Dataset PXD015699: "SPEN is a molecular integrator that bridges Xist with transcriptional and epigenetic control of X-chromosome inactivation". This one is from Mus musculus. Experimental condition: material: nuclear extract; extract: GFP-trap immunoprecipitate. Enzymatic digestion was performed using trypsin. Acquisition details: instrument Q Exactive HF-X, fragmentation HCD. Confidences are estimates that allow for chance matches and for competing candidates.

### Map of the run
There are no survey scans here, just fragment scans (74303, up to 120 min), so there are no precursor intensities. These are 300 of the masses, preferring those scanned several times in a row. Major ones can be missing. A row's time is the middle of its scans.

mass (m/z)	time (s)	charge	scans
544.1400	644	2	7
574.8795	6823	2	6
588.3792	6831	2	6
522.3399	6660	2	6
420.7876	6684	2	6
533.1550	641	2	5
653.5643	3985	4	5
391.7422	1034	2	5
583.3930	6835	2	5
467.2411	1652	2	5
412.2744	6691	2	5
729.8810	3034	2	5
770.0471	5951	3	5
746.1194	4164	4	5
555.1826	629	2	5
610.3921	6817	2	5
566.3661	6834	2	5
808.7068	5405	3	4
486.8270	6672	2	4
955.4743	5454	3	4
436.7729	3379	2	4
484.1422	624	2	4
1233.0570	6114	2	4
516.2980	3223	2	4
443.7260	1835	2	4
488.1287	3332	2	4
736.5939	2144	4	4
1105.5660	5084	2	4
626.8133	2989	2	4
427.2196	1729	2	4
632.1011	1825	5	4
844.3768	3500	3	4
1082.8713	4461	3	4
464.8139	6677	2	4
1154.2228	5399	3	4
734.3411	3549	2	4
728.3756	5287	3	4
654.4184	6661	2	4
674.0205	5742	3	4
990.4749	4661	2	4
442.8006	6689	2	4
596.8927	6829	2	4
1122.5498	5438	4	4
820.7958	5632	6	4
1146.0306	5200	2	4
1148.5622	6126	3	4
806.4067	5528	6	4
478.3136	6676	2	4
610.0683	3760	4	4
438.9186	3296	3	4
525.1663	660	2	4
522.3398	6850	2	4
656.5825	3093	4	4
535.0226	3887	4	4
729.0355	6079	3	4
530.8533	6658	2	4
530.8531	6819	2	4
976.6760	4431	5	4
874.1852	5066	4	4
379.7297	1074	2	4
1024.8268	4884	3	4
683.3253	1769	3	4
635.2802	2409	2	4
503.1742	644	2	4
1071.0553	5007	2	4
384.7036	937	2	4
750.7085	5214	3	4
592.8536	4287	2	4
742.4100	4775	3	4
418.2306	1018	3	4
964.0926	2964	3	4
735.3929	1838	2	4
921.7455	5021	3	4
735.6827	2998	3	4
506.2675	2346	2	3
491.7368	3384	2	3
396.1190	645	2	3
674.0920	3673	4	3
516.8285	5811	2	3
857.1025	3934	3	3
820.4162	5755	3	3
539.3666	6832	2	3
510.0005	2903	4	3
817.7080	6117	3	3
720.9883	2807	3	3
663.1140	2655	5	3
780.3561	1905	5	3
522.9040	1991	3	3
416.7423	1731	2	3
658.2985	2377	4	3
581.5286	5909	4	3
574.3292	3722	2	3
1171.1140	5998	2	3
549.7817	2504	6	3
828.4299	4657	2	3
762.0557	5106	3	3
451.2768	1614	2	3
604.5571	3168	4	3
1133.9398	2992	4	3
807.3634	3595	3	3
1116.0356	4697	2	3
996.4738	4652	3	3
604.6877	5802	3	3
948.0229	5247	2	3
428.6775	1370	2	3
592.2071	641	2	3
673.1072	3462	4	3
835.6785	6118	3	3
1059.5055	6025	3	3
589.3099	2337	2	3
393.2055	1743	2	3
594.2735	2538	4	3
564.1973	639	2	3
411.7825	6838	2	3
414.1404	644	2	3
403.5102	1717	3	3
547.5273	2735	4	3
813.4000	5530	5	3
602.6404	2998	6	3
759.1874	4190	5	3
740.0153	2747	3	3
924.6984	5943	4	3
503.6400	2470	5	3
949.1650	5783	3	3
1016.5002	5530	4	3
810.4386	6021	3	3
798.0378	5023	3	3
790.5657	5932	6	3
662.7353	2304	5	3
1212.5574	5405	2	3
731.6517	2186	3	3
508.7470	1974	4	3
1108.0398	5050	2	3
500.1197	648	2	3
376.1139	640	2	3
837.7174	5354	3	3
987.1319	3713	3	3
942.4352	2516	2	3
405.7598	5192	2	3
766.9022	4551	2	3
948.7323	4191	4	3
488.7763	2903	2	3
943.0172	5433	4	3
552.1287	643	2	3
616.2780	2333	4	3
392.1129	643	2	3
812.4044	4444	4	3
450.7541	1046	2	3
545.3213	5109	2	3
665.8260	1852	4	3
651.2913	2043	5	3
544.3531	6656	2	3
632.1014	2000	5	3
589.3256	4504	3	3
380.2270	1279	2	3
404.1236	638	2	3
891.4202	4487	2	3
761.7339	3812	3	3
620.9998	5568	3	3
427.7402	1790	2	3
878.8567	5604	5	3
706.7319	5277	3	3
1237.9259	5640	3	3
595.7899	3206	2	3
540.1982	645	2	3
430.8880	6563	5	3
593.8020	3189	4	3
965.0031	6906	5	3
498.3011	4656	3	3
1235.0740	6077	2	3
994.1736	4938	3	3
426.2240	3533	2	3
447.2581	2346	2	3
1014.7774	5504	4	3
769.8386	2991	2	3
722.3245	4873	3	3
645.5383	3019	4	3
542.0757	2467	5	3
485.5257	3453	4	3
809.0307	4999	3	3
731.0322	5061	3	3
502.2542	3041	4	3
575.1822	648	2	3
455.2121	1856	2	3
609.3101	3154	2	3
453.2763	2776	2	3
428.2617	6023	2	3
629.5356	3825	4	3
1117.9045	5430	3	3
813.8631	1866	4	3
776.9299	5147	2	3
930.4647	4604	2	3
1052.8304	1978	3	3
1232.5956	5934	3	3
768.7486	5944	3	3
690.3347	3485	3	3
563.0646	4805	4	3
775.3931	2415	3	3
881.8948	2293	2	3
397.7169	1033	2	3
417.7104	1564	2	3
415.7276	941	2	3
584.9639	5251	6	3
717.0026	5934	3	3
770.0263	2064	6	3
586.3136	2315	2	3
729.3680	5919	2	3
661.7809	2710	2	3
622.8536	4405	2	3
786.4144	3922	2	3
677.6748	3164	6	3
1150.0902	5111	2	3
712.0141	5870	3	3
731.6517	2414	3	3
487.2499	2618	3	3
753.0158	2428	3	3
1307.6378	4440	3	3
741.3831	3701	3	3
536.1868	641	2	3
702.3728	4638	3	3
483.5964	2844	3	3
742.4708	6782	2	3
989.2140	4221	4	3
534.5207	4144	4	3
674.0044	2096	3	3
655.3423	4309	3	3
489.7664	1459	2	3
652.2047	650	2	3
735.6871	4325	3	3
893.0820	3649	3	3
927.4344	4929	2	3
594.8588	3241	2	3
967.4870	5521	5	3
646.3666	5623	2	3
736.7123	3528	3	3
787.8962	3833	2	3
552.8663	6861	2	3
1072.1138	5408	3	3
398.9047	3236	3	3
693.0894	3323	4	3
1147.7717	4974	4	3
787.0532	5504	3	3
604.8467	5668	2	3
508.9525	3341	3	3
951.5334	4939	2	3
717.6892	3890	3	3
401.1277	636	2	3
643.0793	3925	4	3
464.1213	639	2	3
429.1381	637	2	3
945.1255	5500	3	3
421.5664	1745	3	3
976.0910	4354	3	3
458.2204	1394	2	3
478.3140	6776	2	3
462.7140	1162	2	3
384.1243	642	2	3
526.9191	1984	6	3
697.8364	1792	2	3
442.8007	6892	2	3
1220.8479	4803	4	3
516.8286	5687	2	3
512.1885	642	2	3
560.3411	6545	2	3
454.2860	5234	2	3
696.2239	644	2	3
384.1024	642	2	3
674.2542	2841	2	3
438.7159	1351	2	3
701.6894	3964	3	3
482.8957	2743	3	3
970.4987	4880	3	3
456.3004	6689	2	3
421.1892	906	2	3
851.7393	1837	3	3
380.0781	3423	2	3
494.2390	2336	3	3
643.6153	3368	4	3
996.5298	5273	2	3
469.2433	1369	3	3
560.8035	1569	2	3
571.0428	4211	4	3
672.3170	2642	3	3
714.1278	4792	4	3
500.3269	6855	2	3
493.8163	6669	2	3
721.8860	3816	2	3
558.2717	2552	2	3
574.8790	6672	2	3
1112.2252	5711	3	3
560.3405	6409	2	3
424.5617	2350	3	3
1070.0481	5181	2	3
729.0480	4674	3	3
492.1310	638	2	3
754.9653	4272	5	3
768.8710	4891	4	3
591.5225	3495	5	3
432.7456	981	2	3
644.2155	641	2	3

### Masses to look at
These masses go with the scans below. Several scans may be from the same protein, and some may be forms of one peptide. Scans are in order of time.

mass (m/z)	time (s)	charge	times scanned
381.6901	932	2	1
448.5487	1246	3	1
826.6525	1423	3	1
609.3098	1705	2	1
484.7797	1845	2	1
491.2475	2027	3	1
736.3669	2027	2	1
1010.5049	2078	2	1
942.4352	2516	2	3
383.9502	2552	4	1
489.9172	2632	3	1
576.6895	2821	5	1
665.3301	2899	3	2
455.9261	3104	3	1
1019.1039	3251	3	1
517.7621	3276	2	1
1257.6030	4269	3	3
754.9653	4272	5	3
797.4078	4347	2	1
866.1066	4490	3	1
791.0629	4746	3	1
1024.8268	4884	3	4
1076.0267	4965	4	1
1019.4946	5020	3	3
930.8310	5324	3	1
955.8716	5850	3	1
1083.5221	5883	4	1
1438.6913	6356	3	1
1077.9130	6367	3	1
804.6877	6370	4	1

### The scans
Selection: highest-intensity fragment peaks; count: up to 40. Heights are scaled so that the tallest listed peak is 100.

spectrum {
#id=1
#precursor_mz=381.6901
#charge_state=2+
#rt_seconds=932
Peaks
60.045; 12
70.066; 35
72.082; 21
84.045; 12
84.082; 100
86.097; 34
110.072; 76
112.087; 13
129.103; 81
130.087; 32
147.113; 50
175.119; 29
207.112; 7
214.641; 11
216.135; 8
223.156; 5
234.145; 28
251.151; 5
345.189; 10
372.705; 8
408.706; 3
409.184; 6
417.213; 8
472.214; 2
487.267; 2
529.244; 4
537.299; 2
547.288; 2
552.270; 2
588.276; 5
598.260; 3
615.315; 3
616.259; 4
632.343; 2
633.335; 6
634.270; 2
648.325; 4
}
Top hit: EERGGSK [0.85]
Peak annotations: 84.082 [imm. K-NH3], 129.103 [y1-H2O], 147.113 [y1], 130.087 [y1-NH3], 234.145 [y2], 112.087 [imm. R-NH3], 60.045 [imm. S], 84.045 [imm. E-H2O], 216.135 [y2-H2O], 633.335 [y6], 588.276 [a6], 616.259 [b6], 529.244 [b5], 615.315 [y6-H2O], 598.260 [b6-H2O], 487.267 [y5-NH3], 472.214 [b4]

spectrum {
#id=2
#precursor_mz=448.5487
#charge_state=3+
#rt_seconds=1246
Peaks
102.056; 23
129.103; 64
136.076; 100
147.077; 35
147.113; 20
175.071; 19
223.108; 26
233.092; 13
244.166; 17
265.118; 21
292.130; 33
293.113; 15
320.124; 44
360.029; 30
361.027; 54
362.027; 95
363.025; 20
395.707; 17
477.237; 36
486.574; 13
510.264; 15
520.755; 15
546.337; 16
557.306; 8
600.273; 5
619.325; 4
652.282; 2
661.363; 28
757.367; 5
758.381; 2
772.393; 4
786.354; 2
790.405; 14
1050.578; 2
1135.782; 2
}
Top hit: no reliable match

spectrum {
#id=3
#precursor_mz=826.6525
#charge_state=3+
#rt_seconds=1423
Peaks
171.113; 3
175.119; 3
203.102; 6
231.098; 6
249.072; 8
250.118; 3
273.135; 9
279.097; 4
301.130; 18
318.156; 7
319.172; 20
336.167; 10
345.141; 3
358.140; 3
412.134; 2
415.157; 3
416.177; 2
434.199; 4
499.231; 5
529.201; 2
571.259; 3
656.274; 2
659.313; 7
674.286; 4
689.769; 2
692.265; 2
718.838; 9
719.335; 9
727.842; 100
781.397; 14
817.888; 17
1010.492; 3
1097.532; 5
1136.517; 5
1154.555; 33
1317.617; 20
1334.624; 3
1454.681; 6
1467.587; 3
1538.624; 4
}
Top hit: TENAGDQHGGGGGGGSGAAGGGGGENYDD [0.90]
Peak annotations: 249.072 [y2], 231.098 [b2], 203.102 [a2], 1538.624 [b19], 1467.587 [b18], 345.141 [b3], 689.769 [b17-H2O(2+)], 412.134 [y3], 416.177 [b4]

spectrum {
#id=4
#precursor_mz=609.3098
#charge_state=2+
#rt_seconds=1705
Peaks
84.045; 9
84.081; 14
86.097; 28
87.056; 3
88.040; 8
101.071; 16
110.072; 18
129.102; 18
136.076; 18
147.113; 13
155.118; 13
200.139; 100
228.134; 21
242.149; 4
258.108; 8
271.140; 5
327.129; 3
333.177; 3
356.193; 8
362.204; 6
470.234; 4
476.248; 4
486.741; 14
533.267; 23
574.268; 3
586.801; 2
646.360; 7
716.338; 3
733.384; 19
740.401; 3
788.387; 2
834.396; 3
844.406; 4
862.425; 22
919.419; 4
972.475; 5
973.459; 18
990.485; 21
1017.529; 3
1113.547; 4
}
Top hit: NIQESLGNGSAK [0.99]
Peak annotations: 200.139 [a2], 86.097 [imm. L/I], 533.267 [y6], 862.425 [y9], 990.485 [y10], 228.134 [b2], 733.384 [y8], 129.102 [y1-H2O], 973.459 [y10-NH3], 101.071 [imm. Q], 84.081 [imm. K-NH3], 486.741 [y10-H2O(2+)], 147.113 [y1], 84.045 [imm. E-H2O], 356.193 [b3], 258.108 [int QE], 362.204 [y4], 972.475 [y10-H2O], 476.248 [y5], 242.149 [int IQ], 87.056 [a1]

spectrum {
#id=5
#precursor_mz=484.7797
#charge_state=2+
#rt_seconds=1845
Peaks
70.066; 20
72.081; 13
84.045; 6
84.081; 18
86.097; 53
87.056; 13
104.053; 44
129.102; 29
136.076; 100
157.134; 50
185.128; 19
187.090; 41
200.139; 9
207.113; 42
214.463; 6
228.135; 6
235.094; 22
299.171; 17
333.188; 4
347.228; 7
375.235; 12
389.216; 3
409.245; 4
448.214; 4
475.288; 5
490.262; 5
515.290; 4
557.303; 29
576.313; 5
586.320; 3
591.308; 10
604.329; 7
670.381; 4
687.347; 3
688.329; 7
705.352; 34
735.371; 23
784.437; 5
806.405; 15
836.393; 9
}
Top hit: ALNLPANQK [0.99]
Peak annotations: 86.097 [imm. L/I], 157.134 [a2], 557.303 [y5], 129.102 [y1-H2O], 70.066 [imm. P], 185.128 [b2], 84.081 [imm. K-NH3], 299.171 [b3], 87.056 [imm. N], 84.045 [imm. Q-NH3], 784.437 [y7], 670.381 [y6], 389.216 [y3]
Likely co-fragmented peptide: MMNTDLSR, 2+, precursor 484.22. Ions: 375.235 [y3], 490.262 [y4], 591.308 [y5], 705.352 [y6], 836.393 [y7]

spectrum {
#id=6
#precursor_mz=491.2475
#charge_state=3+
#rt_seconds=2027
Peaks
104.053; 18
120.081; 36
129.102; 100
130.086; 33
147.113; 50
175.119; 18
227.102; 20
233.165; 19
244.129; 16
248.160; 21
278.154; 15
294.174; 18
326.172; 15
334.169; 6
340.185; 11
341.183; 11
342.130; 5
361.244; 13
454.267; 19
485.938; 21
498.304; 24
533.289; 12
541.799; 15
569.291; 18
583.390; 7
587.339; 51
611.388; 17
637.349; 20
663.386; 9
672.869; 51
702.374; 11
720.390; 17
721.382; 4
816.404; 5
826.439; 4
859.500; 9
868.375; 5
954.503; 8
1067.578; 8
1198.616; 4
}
Top hit: KDPLDSNDPEITK [0.99]
Peak annotations: 129.102 [y1-H2O], 587.339 [y5], 147.113 [y1], 130.086 [y1-NH3], 248.160 [y2], 227.102 [b2-NH3], 454.267 [b4], 569.291 [b5], 294.174 [y5(2+)], 244.129 [b2], 326.172 [int DPL], 361.244 [y3], 340.185 [int PEI], 702.374 [y6], 341.183 [b3], 342.130 [int DPE], 816.404 [y7], 868.375 [b8-NH3]
Likely co-fragmented peptide: ERVLIPVKQYPK, 3+, precursor 490.63. Ions: 498.304 [b4], 611.388 [b5], 663.386 [y5], 859.500 [y7]

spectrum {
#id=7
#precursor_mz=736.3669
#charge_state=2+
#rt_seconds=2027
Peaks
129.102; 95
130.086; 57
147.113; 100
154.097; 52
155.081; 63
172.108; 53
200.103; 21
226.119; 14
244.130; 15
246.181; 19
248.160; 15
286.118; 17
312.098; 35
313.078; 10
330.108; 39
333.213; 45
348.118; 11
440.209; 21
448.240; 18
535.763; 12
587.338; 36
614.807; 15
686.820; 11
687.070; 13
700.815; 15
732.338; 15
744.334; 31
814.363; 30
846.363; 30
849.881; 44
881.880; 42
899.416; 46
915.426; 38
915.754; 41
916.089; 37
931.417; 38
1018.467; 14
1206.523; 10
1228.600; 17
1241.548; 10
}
The same neutral mass as scan 6, at another charge and at about the same time. The peaks in common include scan 6's b2, y1, y2 and y5.
Top hit: KDPLDSNDPEITK [0.90]
Peak annotations: 147.113 [y1], 129.102 [y1-H2O], 130.086 [y1-NH3], 587.338 [y5], 1228.600 [y11], 244.130 [b2], 614.807 [y11(2+)], 248.160 [y2], 1018.467 [y9], 226.119 [b2-H2O]

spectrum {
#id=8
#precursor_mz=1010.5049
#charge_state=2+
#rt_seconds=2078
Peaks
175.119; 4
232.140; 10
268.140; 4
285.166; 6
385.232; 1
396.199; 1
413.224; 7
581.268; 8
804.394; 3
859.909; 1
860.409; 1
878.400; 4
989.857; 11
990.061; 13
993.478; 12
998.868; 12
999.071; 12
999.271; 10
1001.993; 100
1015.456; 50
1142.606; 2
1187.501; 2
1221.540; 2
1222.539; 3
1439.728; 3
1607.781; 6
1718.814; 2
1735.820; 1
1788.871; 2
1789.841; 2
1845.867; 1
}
Top hit: QRQPPLLGDHPAEYGEGR [0.90]
Peak annotations: 1001.993 [parent-NH3(2+)], 1015.456 [y9], 232.140 [y2], 581.268 [y5], 413.224 [b3], 285.166 [b2], 1607.781 [y15], 878.400 [y8], 175.119 [y1], 268.140 [b2-NH3], 804.394 [y15(2+)], 1439.728 [b13], 1788.871 [b16], 1142.606 [b10], 1718.814 [y16-NH3], 1187.501 [y11], 396.199 [b3-NH3], 385.232 [a3], 860.409 [y16-NH3(2+)+i], 1735.820 [y16], 859.909 [y16-NH3(2+)], 1845.867 [b17]

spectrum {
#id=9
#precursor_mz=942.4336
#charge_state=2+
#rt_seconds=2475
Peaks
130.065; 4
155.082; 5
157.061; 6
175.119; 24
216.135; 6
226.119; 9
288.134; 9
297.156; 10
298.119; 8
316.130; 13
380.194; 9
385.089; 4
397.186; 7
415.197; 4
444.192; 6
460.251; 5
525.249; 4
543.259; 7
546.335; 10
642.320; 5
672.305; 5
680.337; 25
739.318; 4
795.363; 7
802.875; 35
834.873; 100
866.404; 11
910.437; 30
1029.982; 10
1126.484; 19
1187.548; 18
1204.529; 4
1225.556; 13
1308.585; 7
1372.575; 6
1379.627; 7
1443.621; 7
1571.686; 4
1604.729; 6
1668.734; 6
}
Top hit: SKPGAAM[Oxidation]VEMADGYAVDR [0.99]
Peak annotations: 834.873 [y16(2+)], 802.875 [y16-CH4SO(2+)], 910.437 [parent-CH4SO(2+)], 680.337 [y6], 175.119 [y1], 1126.484 [y10], 1225.556 [y11], 866.404 [y8], 297.156 [int PGAA], 226.119 [int PGA], 1308.585 [y12-CH4SO], 1379.627 [y13-CH4SO], 1443.621 [y13], 543.259 [int PGAAM[Oxidation]V], 795.363 [y7], 1604.729 [y16-CH4SO], 216.135 [b2], 444.192 [int PGAAM[Oxidation]], 1668.734 [y16], 1372.575 [y12], 155.082 [int PG], 460.251 [y4], 739.318 [b15-H2O(2+)], 1204.529 [b12], 1571.686 [y15]

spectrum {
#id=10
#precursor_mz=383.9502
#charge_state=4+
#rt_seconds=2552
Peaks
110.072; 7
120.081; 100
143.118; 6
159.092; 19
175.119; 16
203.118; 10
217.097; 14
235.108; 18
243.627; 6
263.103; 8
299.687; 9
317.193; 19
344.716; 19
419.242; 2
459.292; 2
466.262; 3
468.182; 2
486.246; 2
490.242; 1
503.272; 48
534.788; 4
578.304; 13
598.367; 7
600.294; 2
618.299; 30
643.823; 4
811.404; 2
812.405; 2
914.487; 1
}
Top hit: VFMSHQDLRFPR [0.99]
Peak annotations: 120.081 [imm. F], 344.716 [y5(2+)], 175.119 [y1], 578.304 [y9(2+)], 110.072 [imm. H], 534.788 [y8(2+)], 643.823 [y10(2+)], 466.262 [y7(2+)], 468.182 [int SHQD], 419.242 [y3], 914.487 [y7-NH3]

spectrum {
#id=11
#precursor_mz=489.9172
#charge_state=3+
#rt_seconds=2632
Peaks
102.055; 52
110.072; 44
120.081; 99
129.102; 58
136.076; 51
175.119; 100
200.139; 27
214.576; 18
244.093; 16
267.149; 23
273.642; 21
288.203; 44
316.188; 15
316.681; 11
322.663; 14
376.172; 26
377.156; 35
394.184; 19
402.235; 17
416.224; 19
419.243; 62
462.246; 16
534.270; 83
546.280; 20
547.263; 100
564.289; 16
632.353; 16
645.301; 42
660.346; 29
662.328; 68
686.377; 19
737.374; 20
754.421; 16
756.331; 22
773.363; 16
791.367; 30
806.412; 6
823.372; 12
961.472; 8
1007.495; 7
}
Top hit: QQHLGLEQDMLR [0.99]
Peak annotations: 175.119 [y1], 547.263 [b5-NH3], 534.270 [y4], 662.328 [y5], 419.243 [y3], 102.055 [imm. E], 288.203 [y2], 110.072 [imm. H], 645.301 [y5-NH3], 377.156 [b3-NH3], 791.367 [y6], 660.346 [b6-NH3], 376.172 [b3-H2O], 273.642 [b5-H2O(2+)], 546.280 [b5-H2O], 394.184 [b3], 564.289 [b5], 244.093 [int QD], 773.363 [y6-H2O], 322.663 [y5-H2O(2+)], 961.472 [y8], 806.412 [b7]

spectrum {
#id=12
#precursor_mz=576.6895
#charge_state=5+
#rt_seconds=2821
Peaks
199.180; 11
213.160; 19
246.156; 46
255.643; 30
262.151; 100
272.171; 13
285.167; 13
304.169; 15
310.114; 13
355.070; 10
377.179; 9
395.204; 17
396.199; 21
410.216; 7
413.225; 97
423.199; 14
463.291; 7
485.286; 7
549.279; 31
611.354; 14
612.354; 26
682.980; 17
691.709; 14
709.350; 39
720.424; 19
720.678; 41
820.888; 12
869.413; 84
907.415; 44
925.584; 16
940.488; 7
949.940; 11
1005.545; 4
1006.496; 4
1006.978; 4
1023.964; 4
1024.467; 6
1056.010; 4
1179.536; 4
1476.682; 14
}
Top hit: QRQPPLLGDHPAEYGEGR[Methyl]GFPSVDSR [0.20]; else QRQPPLLGDHPAE[Methyl]YGEGRGFPSVDSR [0.10]; else QRQPPLLGDHPAEYGE[Methyl]GRGFPSVDSR [0.10]
Too few site-determining ions to place the modification firmly.
Peak annotations (top candidate): 262.151 [y2], 413.225 [b3], 869.413 [y16(2+)], 720.678 [y20(3+)], 255.643 [b4(2+)], 396.199 [b3-NH3], 682.980 [y19(3+)], 304.169 [b5(2+)], 423.199 [int LGDH], 285.167 [b2], 310.114 [int GDH], 820.888 [y15(2+)], 377.179 [y3], 1024.467 [y19(2+)+i], 1023.964 [y19(2+)], 1005.545 [b9]

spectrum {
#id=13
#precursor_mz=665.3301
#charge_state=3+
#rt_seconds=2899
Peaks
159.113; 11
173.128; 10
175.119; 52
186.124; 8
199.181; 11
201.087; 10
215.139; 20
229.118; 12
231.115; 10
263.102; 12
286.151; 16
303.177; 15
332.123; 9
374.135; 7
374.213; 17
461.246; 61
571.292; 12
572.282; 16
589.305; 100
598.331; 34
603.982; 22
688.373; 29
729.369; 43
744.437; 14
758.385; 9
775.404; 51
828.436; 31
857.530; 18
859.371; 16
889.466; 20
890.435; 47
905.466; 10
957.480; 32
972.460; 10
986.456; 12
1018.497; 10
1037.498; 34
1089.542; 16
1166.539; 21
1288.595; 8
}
Top hit: KNGVQAMVEFDSVQSAQR [0.99]
Peak annotations: 589.305 [y5], 461.246 [y4], 175.119 [y1], 775.404 [y7], 890.435 [y8], 729.369 [b7], 598.331 [b6], 1037.498 [y9], 957.480 [b9], 828.436 [b8], 688.373 [y6], 1166.539 [y10], 374.213 [y3], 572.282 [y5-NH3], 286.151 [y2-NH3], 303.177 [y2], 263.102 [int FD], 229.118 [int VE], 571.292 [y5-H2O], 231.115 [int MV], 1288.595 [b12-H2O]

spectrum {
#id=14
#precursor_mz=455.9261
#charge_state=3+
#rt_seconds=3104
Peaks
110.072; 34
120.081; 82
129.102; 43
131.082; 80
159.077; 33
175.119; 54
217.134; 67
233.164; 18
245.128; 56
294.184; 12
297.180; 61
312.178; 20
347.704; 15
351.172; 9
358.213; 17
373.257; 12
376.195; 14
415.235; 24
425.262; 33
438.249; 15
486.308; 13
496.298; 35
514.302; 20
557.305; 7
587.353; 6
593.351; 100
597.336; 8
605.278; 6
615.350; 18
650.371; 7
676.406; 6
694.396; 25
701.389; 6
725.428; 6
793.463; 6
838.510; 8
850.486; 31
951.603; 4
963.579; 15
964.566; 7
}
Top hit: SAPFLGVTPAIHR [0.99]
Peak annotations: 593.351 [y5], 120.081 [imm. F], 131.082 [a2], 217.134 [int PF-CO], 297.180 [y5(2+)], 245.128 [int PF], 175.119 [y1], 496.298 [y4], 110.072 [imm. H], 159.077 [b2], 425.262 [y3], 850.486 [y8], 694.396 [y6], 415.235 [int PFLG], 312.178 [y2], 514.302 [int PFLGV], 615.350 [int PFLGVT], 358.213 [int PFL], 963.579 [y9], 347.704 [y6(2+)], 793.463 [y7]

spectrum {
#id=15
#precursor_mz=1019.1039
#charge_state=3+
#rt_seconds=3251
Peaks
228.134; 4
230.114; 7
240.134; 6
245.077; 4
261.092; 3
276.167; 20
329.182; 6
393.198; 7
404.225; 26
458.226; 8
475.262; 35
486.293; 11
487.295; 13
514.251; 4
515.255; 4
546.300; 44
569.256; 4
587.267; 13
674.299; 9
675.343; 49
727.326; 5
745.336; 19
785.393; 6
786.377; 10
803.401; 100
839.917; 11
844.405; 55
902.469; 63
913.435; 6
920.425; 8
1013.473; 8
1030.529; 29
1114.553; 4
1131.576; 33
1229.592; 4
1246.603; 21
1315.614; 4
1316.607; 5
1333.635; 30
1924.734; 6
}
Top hit: KEAEESAVCAVEDM[Oxidation]E[Dehydrated]CSDTQVQEAAQTR [0.30]; else KEAEESAVCAVE[Dehydrated]DM[Oxidation]ECSDTQVQEAAQTR [0.30]; else KEAEESAVCAVED[Dehydrated]M[Oxidation]ECSDTQVQEAAQTR [0.30]
Too few site-determining ions to place the modification firmly.
Peak annotations (top candidate): 803.401 [y7], 902.469 [y8], 844.405 [b8], 675.343 [y6], 546.300 [y5], 475.262 [y4], 1131.576 [y10], 1333.635 [y12], 1030.529 [y9], 404.225 [y3], 1246.603 [y11], 276.167 [y2], 745.336 [b7], 587.267 [b5], 786.377 [y7-NH3], 674.299 [b6], 458.226 [b4], 230.114 [int TQ], 393.198 [y7-H2O(2+)], 240.134 [b2-H2O], 1924.734 [b18], 785.393 [y7-H2O], 329.182 [b3], 1316.607 [y12-NH3], 727.326 [b7-H2O], 569.256 [b5-H2O], 1114.553 [y10-NH3], 1315.614 [y12-H2O], 228.134 [int QV], 245.077 [int ED]

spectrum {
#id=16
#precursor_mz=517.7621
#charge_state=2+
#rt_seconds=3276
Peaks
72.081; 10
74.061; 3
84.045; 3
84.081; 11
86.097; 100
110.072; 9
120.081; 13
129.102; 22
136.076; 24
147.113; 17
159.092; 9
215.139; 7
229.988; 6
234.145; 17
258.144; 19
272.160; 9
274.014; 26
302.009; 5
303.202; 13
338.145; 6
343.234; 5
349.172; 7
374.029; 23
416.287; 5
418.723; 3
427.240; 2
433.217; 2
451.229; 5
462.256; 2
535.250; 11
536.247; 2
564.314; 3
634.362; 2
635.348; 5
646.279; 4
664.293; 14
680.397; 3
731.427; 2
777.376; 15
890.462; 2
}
Top hit: SGLLEWDSK [0.99]
Peak annotations: 86.097 [imm. L/I], 129.102 [y1-H2O], 258.144 [b3], 234.145 [y2], 147.113 [y1], 777.376 [y6], 664.293 [y5], 535.250 [y4], 84.081 [imm. K-NH3], 159.092 [imm. W], 349.172 [y3], 646.279 [y5-H2O], 84.045 [imm. E-H2O], 890.462 [y7]

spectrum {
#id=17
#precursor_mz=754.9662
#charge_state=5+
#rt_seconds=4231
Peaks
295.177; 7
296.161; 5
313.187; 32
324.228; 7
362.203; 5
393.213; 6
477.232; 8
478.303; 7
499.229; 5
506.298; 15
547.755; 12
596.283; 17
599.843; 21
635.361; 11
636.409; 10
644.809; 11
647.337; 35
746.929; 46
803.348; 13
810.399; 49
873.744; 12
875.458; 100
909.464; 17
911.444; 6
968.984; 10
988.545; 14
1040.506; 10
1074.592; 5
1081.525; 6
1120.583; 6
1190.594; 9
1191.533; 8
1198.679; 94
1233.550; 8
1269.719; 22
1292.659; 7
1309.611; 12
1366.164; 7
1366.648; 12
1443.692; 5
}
Top hit: YGPQYGHPPPPPPPPDYGPHADSPVLMVYGLDQSK [0.90]
Peak annotations: 810.399 [y7], 647.337 [y6], 909.464 [y8], 596.283 [b11(2+)], 803.348 [b7], 547.755 [b10(2+)], 1309.611 [b25(2+)], 644.809 [b12(2+)], 1040.506 [y9], 477.232 [y4], 1366.164 [b26(2+)], 499.229 [b9(2+)], 362.203 [y3]
Likely co-fragmented peptide: QLAPLLPSLASSASR, 2+, precursor 755.93. Ions: 313.187 [b3], 636.409 [b6], 875.458 [y9], 988.545 [y10], 1198.679 [y12], 1269.719 [y13]

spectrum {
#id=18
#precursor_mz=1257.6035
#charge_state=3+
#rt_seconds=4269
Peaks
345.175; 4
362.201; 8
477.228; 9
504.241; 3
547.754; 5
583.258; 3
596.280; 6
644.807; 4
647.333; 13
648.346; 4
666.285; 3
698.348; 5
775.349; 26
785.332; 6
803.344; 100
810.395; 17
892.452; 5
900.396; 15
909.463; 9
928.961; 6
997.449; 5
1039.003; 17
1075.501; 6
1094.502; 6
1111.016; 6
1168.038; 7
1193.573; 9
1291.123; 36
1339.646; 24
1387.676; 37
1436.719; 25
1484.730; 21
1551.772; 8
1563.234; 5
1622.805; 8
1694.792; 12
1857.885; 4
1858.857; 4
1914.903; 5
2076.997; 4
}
Same neutral mass as scan 17, at another charge. Shared peaks include that scan's b10(2+), b11(2+), b12(2+), y3, y4, y6, y7 and y8.
Top hit: YGPQYGHPPPPPPPPDYGPHADSPVLMVYGLDQSK [0.99]
Peak annotations: 803.344 [b7], 1387.676 [y26(2+)], 775.349 [a7], 1484.730 [y28(2+)], 1039.003 [y19(2+)], 810.395 [y7], 900.396 [b8], 647.333 [y6], 1694.792 [b16], 477.228 [y4], 1193.573 [y22(2+)], 909.463 [y8], 1551.772 [y14], 362.201 [y3], 1622.805 [y15], 1168.038 [b22(2+)], 928.961 [y17(2+)], 785.332 [b7-H2O], 1094.502 [b10], 596.280 [b11(2+)], 997.449 [b9], 547.754 [b10(2+)], 644.807 [b12(2+)], 2076.997 [y19], 345.175 [y3-NH3], 504.241 [int PPPPD], 583.258 [int PQYGH], 666.285 [b6]

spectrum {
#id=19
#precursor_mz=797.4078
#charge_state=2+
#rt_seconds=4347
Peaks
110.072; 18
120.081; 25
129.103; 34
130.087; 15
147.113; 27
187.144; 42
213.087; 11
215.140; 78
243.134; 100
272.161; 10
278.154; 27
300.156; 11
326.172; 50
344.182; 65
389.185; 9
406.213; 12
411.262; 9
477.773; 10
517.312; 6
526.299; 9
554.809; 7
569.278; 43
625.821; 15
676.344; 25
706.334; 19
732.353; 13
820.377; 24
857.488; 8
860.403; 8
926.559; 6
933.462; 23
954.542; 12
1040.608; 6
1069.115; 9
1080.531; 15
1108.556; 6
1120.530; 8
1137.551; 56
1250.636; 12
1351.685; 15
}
Top hit: LETLGFLNHYQMK [0.99]
Peak annotations: 243.134 [b2], 215.140 [a2], 344.182 [b3], 1137.551 [y9], 326.172 [b3-H2O], 569.278 [y4], 129.103 [y1-H2O], 278.154 [y2], 147.113 [y1], 120.081 [imm. F], 676.344 [y11(2+)], 820.377 [y6], 933.462 [y7], 706.334 [y5], 110.072 [imm. H], 130.087 [y1-NH3], 1351.685 [y11], 625.821 [y10(2+)], 1080.531 [y8], 732.353 [y12-NH3(2+)], 1250.636 [y10], 406.213 [y3], 272.161 [int TLG], 389.185 [y3-NH3], 1120.530 [y9-NH3]

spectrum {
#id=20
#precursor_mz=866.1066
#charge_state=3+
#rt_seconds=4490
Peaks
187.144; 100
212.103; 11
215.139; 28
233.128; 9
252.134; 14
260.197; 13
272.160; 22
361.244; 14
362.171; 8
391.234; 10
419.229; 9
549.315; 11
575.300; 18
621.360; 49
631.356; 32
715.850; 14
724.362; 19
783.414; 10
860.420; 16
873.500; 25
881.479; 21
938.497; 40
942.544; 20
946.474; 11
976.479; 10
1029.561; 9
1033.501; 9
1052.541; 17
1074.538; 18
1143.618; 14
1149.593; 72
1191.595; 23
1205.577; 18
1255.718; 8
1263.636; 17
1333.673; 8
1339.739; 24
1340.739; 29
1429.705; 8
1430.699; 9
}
Top hit: TLGFLNHYQMKNPNGPYPYTLK [0.99]
Peak annotations: 187.144 [a2], 1149.593 [y10], 621.360 [y5], 938.497 [y8], 215.139 [b2], 1191.595 [y20(2+)], 272.160 [b3], 881.479 [y7], 724.362 [b12(2+)], 1205.577 [b10], 575.300 [y10(2+)], 1074.538 [b9], 1263.636 [y11], 1052.541 [y9], 715.850 [b12-NH3(2+)], 361.244 [y3], 260.197 [y2], 212.103 [int NP], 946.474 [b8], 391.234 [a4], 783.414 [b7], 1430.699 [b12-NH3], 419.229 [b4], 1333.673 [b11], 1429.705 [b12-H2O], 362.171 [int PYT]

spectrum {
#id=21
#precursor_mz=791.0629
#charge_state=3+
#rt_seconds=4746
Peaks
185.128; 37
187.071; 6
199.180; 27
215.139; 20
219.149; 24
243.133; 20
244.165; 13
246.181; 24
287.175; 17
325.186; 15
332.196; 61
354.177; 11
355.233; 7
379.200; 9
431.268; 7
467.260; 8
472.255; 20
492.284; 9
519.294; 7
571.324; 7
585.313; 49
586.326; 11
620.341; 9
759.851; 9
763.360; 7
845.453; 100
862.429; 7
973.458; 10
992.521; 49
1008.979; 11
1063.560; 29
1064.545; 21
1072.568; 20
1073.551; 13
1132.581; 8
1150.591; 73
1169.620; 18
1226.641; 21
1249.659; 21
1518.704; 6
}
Top hit: LIQAGEQLGFDYGERFWDVK [0.60]
Peak annotations: 199.180 [a2], 246.181 [y2], 1008.979 [y17(2+)], 973.458 [y16(2+)], 759.851 [y12(2+)], 355.233 [b3], 1518.704 [y12]
Likely co-fragmented peptide: ALFVSAFPQQLTMK, 2+, precursor 790.93. Ions: 185.128 [b2], 332.196 [b3], 379.200 [y3], 431.268 [b4], 492.284 [y4], 620.341 [y5], 845.453 [y7], 992.521 [y8], 1063.560 [y9], 1150.591 [y10], 1249.659 [y11]

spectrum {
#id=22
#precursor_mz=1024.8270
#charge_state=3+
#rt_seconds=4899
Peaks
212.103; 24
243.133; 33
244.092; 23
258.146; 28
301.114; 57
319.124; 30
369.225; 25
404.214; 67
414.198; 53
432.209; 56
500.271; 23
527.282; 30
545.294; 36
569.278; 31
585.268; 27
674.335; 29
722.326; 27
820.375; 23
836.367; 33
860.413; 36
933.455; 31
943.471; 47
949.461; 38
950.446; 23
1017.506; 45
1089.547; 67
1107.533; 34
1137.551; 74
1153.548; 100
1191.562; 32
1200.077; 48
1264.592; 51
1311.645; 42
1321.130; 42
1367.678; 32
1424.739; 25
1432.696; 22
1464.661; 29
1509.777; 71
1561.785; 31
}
Top hit: SSSGLLEWDSKSDALETLGFLNHYQM[Oxidation]K [0.90]
Peak annotations: 1153.548 [y9], 1089.547 [y9-CH4SO], 404.214 [a5], 301.114 [b4-H2O], 432.209 [b5], 414.198 [b5-H2O], 1264.592 [y21(2+)], 1200.077 [y20(2+)], 1321.130 [y22(2+)], 949.461 [y7], 860.413 [b8], 545.294 [b6], 243.133 [int LE], 836.367 [y6], 1367.678 [y11], 1191.562 [y20-NH3(2+)], 527.282 [b6-H2O], 319.124 [b4], 674.335 [b7], 258.146 [int SGL], 585.268 [y4], 722.326 [y5], 244.092 [b3-H2O]

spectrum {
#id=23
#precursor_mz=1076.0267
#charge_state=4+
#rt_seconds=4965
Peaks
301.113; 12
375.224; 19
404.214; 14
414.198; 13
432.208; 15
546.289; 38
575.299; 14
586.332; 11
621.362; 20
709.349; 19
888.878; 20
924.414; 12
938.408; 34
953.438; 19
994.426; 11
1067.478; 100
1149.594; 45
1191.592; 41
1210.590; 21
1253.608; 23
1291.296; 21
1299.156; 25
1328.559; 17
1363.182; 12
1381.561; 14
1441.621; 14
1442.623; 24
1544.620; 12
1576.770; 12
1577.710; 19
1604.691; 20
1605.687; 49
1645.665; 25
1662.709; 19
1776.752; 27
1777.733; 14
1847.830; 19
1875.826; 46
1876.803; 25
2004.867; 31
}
Compared with scan 20, this peptide measures about 1704.78 Da heavier. The peaks in common include scan 20's y5, y10, y10(2+) and y20(2+).
Top hit: SSSGLLEWDSKSDALETLGFLNHYQMKNPNGPYPYTLK [0.60]
Peak annotations: 1149.594 [y10], 1191.592 [y20(2+)], 621.362 [y5], 432.208 [b5], 575.299 [y10(2+)], 404.214 [a5], 414.198 [b5-H2O], 1363.182 [y23(2+)], 301.113 [b4-H2O], 1576.770 [b15]

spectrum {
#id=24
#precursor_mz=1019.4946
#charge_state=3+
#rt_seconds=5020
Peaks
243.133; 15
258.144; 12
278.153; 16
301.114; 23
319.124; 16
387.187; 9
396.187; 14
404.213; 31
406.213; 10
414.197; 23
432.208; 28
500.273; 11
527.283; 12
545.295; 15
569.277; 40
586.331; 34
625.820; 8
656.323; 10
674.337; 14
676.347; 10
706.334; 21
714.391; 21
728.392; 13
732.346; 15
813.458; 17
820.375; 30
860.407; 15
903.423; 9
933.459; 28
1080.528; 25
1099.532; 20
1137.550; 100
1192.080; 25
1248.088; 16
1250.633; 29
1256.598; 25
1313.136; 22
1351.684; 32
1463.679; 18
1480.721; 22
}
Compared with scan 22, the neutral mass is about 16.00 Da lighter. The peaks in common include scan 22's b4, b5, b6, b7 and b8. Moved by the same mass: scan 22's y4 to 569.277, y5 to 706.334, y6 to 820.375, y7 to 933.459, y9 to 1137.550.
Top hit: SSSGLLEWDSKSDALETLGFLNHYQMK [0.99]
Peak annotations: 1137.550 [y9], 569.277 [y4], 1351.684 [y11], 404.213 [a5], 820.375 [y6], 1250.633 [y10], 432.208 [b5], 933.459 [y7], 1192.080 [y20(2+)], 1256.598 [y21(2+)], 1080.528 [y8], 301.114 [b4-H2O], 414.197 [b5-H2O], 1313.136 [y22(2+)], 1480.721 [y12], 706.334 [y5], 1463.679 [b14], 1248.088 [y21-NH3(2+)], 278.153 [y2], 319.124 [b4], 732.346 [b14(2+)], 860.407 [b8], 243.133 [int LE], 545.295 [b6], 674.337 [b7], 258.144 [int SGL], 527.283 [b6-H2O], 676.347 [y11(2+)], 656.323 [b7-H2O], 406.213 [y3], 387.187 [int SDAL], 625.820 [y10(2+)]

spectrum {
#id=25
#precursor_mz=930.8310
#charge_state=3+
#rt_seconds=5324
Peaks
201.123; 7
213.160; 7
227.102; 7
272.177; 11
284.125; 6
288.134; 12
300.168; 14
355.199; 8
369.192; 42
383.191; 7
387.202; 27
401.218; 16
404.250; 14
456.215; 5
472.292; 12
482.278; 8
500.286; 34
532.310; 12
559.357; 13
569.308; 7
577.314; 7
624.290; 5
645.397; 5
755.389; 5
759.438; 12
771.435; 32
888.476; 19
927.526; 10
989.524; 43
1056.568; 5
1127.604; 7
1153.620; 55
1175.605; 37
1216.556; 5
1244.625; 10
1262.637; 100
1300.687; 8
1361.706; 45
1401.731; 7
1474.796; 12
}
Top hit: LVTAVSNNTVQVYTFPEGVPDGILTR [0.90]
Peak annotations: 1153.620 [y11], 771.435 [y7], 559.357 [y5], 927.526 [y9], 1300.687 [y12], 1127.604 [b11], 577.314 [y11(2+)], 1401.731 [y13], 213.160 [b2], 383.191 [int PEGV], 284.125 [int PEG], 1056.568 [y10]

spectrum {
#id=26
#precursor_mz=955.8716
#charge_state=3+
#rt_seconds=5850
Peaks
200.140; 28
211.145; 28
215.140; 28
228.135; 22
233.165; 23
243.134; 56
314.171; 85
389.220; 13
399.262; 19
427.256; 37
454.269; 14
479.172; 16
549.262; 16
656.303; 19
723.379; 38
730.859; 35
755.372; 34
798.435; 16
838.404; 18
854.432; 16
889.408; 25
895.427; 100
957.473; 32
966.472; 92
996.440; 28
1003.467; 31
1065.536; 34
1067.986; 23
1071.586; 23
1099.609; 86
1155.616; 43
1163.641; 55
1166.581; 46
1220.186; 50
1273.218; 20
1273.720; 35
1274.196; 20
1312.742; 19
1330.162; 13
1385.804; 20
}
Top hit: LEALLQGGEVEEVILQAEKELSLARK [0.60]
Peak annotations: 1099.609 [y20(2+)], 314.171 [b3], 243.134 [b2], 1163.641 [y21(2+)], 1220.186 [y22(2+)], 427.256 [b4], 215.140 [a2], 1385.804 [y12], 399.262 [a4]

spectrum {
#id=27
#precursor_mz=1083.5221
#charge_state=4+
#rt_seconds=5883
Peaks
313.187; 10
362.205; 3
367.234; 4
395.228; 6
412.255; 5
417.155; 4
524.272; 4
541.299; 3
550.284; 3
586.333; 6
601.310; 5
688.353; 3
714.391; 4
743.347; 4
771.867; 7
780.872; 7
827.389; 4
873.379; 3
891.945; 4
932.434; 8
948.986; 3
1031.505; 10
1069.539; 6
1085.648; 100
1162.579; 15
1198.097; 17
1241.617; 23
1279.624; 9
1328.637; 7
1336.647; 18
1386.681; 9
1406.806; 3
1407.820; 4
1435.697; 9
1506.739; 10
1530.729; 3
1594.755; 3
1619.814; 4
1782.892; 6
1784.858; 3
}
Top hit: QALVEFEDVLGACNAVNYAADNQIYIAGHPAFVNYSTSQK [0.90]
Peak annotations: 1241.617 [y11], 1336.647 [y24(2+)], 1198.097 [y22(2+)], 1162.579 [y21(2+)], 1031.505 [b9], 313.187 [b3], 1506.739 [y14], 1435.697 [y13], 1279.624 [y23(2+)], 932.434 [b8], 1782.892 [y16], 1069.539 [y19(2+)], 395.228 [b4-NH3], 412.255 [b4], 891.945 [y16(2+)], 827.389 [y7], 524.272 [b5-NH3], 1619.814 [y15], 362.205 [y3], 541.299 [b5], 550.284 [y5]

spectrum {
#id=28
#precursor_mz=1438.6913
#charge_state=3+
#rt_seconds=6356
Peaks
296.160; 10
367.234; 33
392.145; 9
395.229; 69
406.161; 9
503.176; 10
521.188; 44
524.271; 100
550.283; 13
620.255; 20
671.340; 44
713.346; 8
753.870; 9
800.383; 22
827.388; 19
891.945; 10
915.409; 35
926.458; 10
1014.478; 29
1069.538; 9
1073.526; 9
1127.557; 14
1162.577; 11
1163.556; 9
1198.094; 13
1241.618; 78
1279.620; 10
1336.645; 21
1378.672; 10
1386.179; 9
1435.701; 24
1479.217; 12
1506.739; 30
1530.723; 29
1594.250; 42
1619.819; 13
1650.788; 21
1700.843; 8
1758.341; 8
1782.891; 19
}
Compared with scan 27, this peptide measures about 17.01 Da lighter. Shared peaks include scan 27's y15, y16, y16(2+), y19(2+), y21(2+), y22(2+), y23(2+) and y24(2+). Moved by the same mass: scan 27's b8 to 915.409, b9 to 1014.478.
Top hit: [Gln->pyro-Glu]-QALVEFEDVLGACNAVNYAADNQIYIAGHPAFVNYSTSQK [0.99]
Peak annotations: 524.271 [b5], 1241.618 [y11], 395.229 [b4], 521.188 [int EFED], 671.340 [b6], 1594.250 [y30(2+)], 915.409 [b8], 367.234 [a4], 1506.739 [y14], 1014.478 [b9], 1435.701 [y13], 800.383 [b7], 1650.788 [y31(2+)], 1336.645 [y24(2+)], 1782.891 [y16], 827.388 [y7], 1127.557 [b10], 550.283 [y5], 1619.819 [y15], 1198.094 [y22(2+)], 1162.577 [y21(2+)], 1378.672 [y12], 296.160 [b3], 926.458 [y8], 891.945 [y16(2+)], 1279.620 [y23(2+)], 1386.179 [y25(2+)], 392.145 [int FED], 406.161 [int EFE], 1073.526 [y9], 753.870 [y14(2+)], 1069.538 [y19(2+)], 713.346 [y6]

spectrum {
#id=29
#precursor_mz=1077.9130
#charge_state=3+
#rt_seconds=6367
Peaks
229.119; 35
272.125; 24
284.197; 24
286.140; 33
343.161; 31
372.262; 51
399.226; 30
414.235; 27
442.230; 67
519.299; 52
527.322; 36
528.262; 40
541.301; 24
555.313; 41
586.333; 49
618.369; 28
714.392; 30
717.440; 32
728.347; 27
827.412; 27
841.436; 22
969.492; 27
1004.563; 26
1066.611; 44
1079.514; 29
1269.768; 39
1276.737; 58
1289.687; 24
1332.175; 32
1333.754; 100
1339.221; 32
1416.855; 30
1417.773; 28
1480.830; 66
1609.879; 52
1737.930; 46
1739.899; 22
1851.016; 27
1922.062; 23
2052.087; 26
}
Top hit: GLIDGVVEADLVEALQEFGPISYVVVM[Oxidation]PKK [0.99]
Peak annotations: 1333.754 [y12], 442.230 [int EALQ], 1480.830 [y13], 1276.737 [y11], 1609.879 [y14], 519.299 [y4], 372.262 [y3], 1737.930 [y15], 1066.611 [y9], 555.313 [b6], 1269.768 [y12-CH4SO], 527.322 [a6], 229.119 [int ID], 286.140 [int IDG], 1339.221 [y24(2+)], 717.440 [y6], 399.226 [b4], 618.369 [y5], 969.492 [b10], 1851.016 [y16], 272.125 [int DGV], 1289.687 [y23(2+)], 284.197 [b3], 1922.062 [y17]

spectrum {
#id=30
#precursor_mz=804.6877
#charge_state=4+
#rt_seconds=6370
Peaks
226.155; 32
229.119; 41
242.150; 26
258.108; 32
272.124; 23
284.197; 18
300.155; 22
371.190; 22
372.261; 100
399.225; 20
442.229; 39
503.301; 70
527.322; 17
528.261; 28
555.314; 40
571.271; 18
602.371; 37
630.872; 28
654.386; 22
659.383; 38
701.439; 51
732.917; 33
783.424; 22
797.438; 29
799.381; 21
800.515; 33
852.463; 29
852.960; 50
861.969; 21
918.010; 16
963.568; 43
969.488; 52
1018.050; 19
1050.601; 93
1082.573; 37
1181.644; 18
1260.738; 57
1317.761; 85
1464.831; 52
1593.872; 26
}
Compared with scan 29, this peptide measures about 16.00 Da lighter. Shared peaks include scan 29's b3, b4, b6, b10 and y3. Moved by the same mass: scan 29's y4 to 503.301, y5 to 602.371, y6 to 701.439, y9 to 1050.601, y11 to 1260.738.
Top hit: GLIDGVVEADLVEALQEFGPISYVVVMPKK [0.99]
Peak annotations: 372.261 [y3], 1050.601 [y9], 1317.761 [y12], 503.301 [y4], 1260.738 [y11], 1464.831 [y13], 969.488 [b10], 701.439 [y6], 852.960 [y15-NH3(2+)], 963.568 [y8], 229.119 [int ID], 555.314 [b6], 442.229 [int EALQ], 659.383 [y12(2+)], 1082.573 [b11], 602.371 [y5], 732.917 [y13(2+)], 226.155 [int PK], 258.108 [int QE], 797.438 [y14(2+)], 852.463 [y15-H2O(2+)], 630.872 [y11(2+)], 1593.872 [y14], 242.150 [int LQ], 272.124 [int DGV], 371.190 [int LQE], 783.424 [b8], 654.386 [b7], 300.155 [int VEA], 399.225 [b4], 1018.050 [y18(2+)], 284.197 [b3], 1181.644 [b12], 527.322 [a6], 918.010 [y16(2+)]

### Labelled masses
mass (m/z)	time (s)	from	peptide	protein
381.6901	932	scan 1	EERGGSK	Thrap3
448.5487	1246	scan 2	unlabelled	-
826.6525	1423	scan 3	TENAGDQHGGGGGGGSGAAGGGGGENYDD	Hnrnpl
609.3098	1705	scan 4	NIQESLGNGSAK	Orc2
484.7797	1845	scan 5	ALNLPANQK	Wdhd1
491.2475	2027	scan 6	KDPLDSNDPEITK	Orc2
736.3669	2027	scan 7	KDPLDSNDPEITK	Orc2
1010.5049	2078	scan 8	QRQPPLLGDHPAEYGEGR	a variant or close relative of Hnrnpl
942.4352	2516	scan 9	SKPGAAM[Oxidation]VEMADGYAVDR	Hnrnpl
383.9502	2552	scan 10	VFMSHQDLRFPR	Ehmt1
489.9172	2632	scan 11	QQHLGLEQDMLR	Vrk1
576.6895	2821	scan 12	QRQPPLLGDHPAEYGEGR[Methyl]GFPSVDSR (only a guess)	a variant or close relative of Hnrnpl, if the peptide is right
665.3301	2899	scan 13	KNGVQAMVEFDSVQSAQR	Hnrnpl
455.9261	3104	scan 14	SAPFLGVTPAIHR	Nrip1
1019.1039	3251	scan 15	KEAEESAVCAVEDM[Oxidation]E[Dehydrated]CSDTQVQEAAQTR (site uncertain)	Vrk1
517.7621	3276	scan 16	SGLLEWDSK	Hnrnpl
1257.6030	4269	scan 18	YGPQYGHPPPPPPPPDYGPHADSPVLMVYGLDQSK	Hnrnpl
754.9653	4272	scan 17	YGPQYGHPPPPPPPPDYGPHADSPVLMVYGLDQSK	Hnrnpl
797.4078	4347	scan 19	LETLGFLNHYQMK	Hnrnpl
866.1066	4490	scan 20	TLGFLNHYQMKNPNGPYPYTLK	Hnrnpl
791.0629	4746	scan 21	LIQAGEQLGFDYGERFWDVK (uncertain)	Ehmt1, if the peptide is right
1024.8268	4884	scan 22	SSSGLLEWDSKSDALETLGFLNHYQM[Oxidation]K	Hnrnpl
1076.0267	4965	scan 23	SSSGLLEWDSKSDALETLGFLNHYQMKNPNGPYPYTLK (uncertain)	Hnrnpl, if the peptide is right
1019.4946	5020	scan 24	SSSGLLEWDSKSDALETLGFLNHYQMK	Hnrnpl
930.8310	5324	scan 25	LVTAVSNNTVQVYTFPEGVPDGILTR	Wdhd1
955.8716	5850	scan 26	LEALLQGGEVEEVILQAEKELSLARK (uncertain)	Ndufa5, if the peptide is right
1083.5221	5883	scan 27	QALVEFEDVLGACNAVNYAADNQIYIAGHPAFVNYSTSQK	Hnrnpl
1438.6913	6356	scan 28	[Gln->pyro-Glu]-QALVEFEDVLGACNAVNYAADNQIYIAGHPAFVNYSTSQK	Hnrnpl
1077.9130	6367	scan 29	GLIDGVVEADLVEALQEFGPISYVVVM[Oxidation]PKK	Hnrnpl
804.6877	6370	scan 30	GLIDGVVEADLVEALQEFGPISYVVVMPKK	Hnrnpl

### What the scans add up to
- Scans 3, 8, 9, 13, 16, 17, 18, 19, 20, 22, 24, 27, 28, 29 and 30: 11 peptides of Heterogeneous nuclear ribonucleoprotein L (Hnrnpl, Q8R081) or of its close relatives. Scans 12 and 23 may belong here too.
- Scans 4, 6 and 7: 2 peptides of Origin recognition complex subunit 2 (Orc2, Q60862). These scans cover residues 77-88 and 120-132 of its 576 residues.
- Scans 5 and 25: 2 peptides of WD repeat and HMG-box DNA-binding protein 1 (Wdhd1, P59328). These scans cover residues 67-92 and 1101-1109 of its 1117 residues.
- Scans 11 and 15: 2 peptides of Serine/threonine-protein kinase VRK1 (Vrk1, Q80X41). These scans cover residues 360-387 and 415-426 of its 440 residues.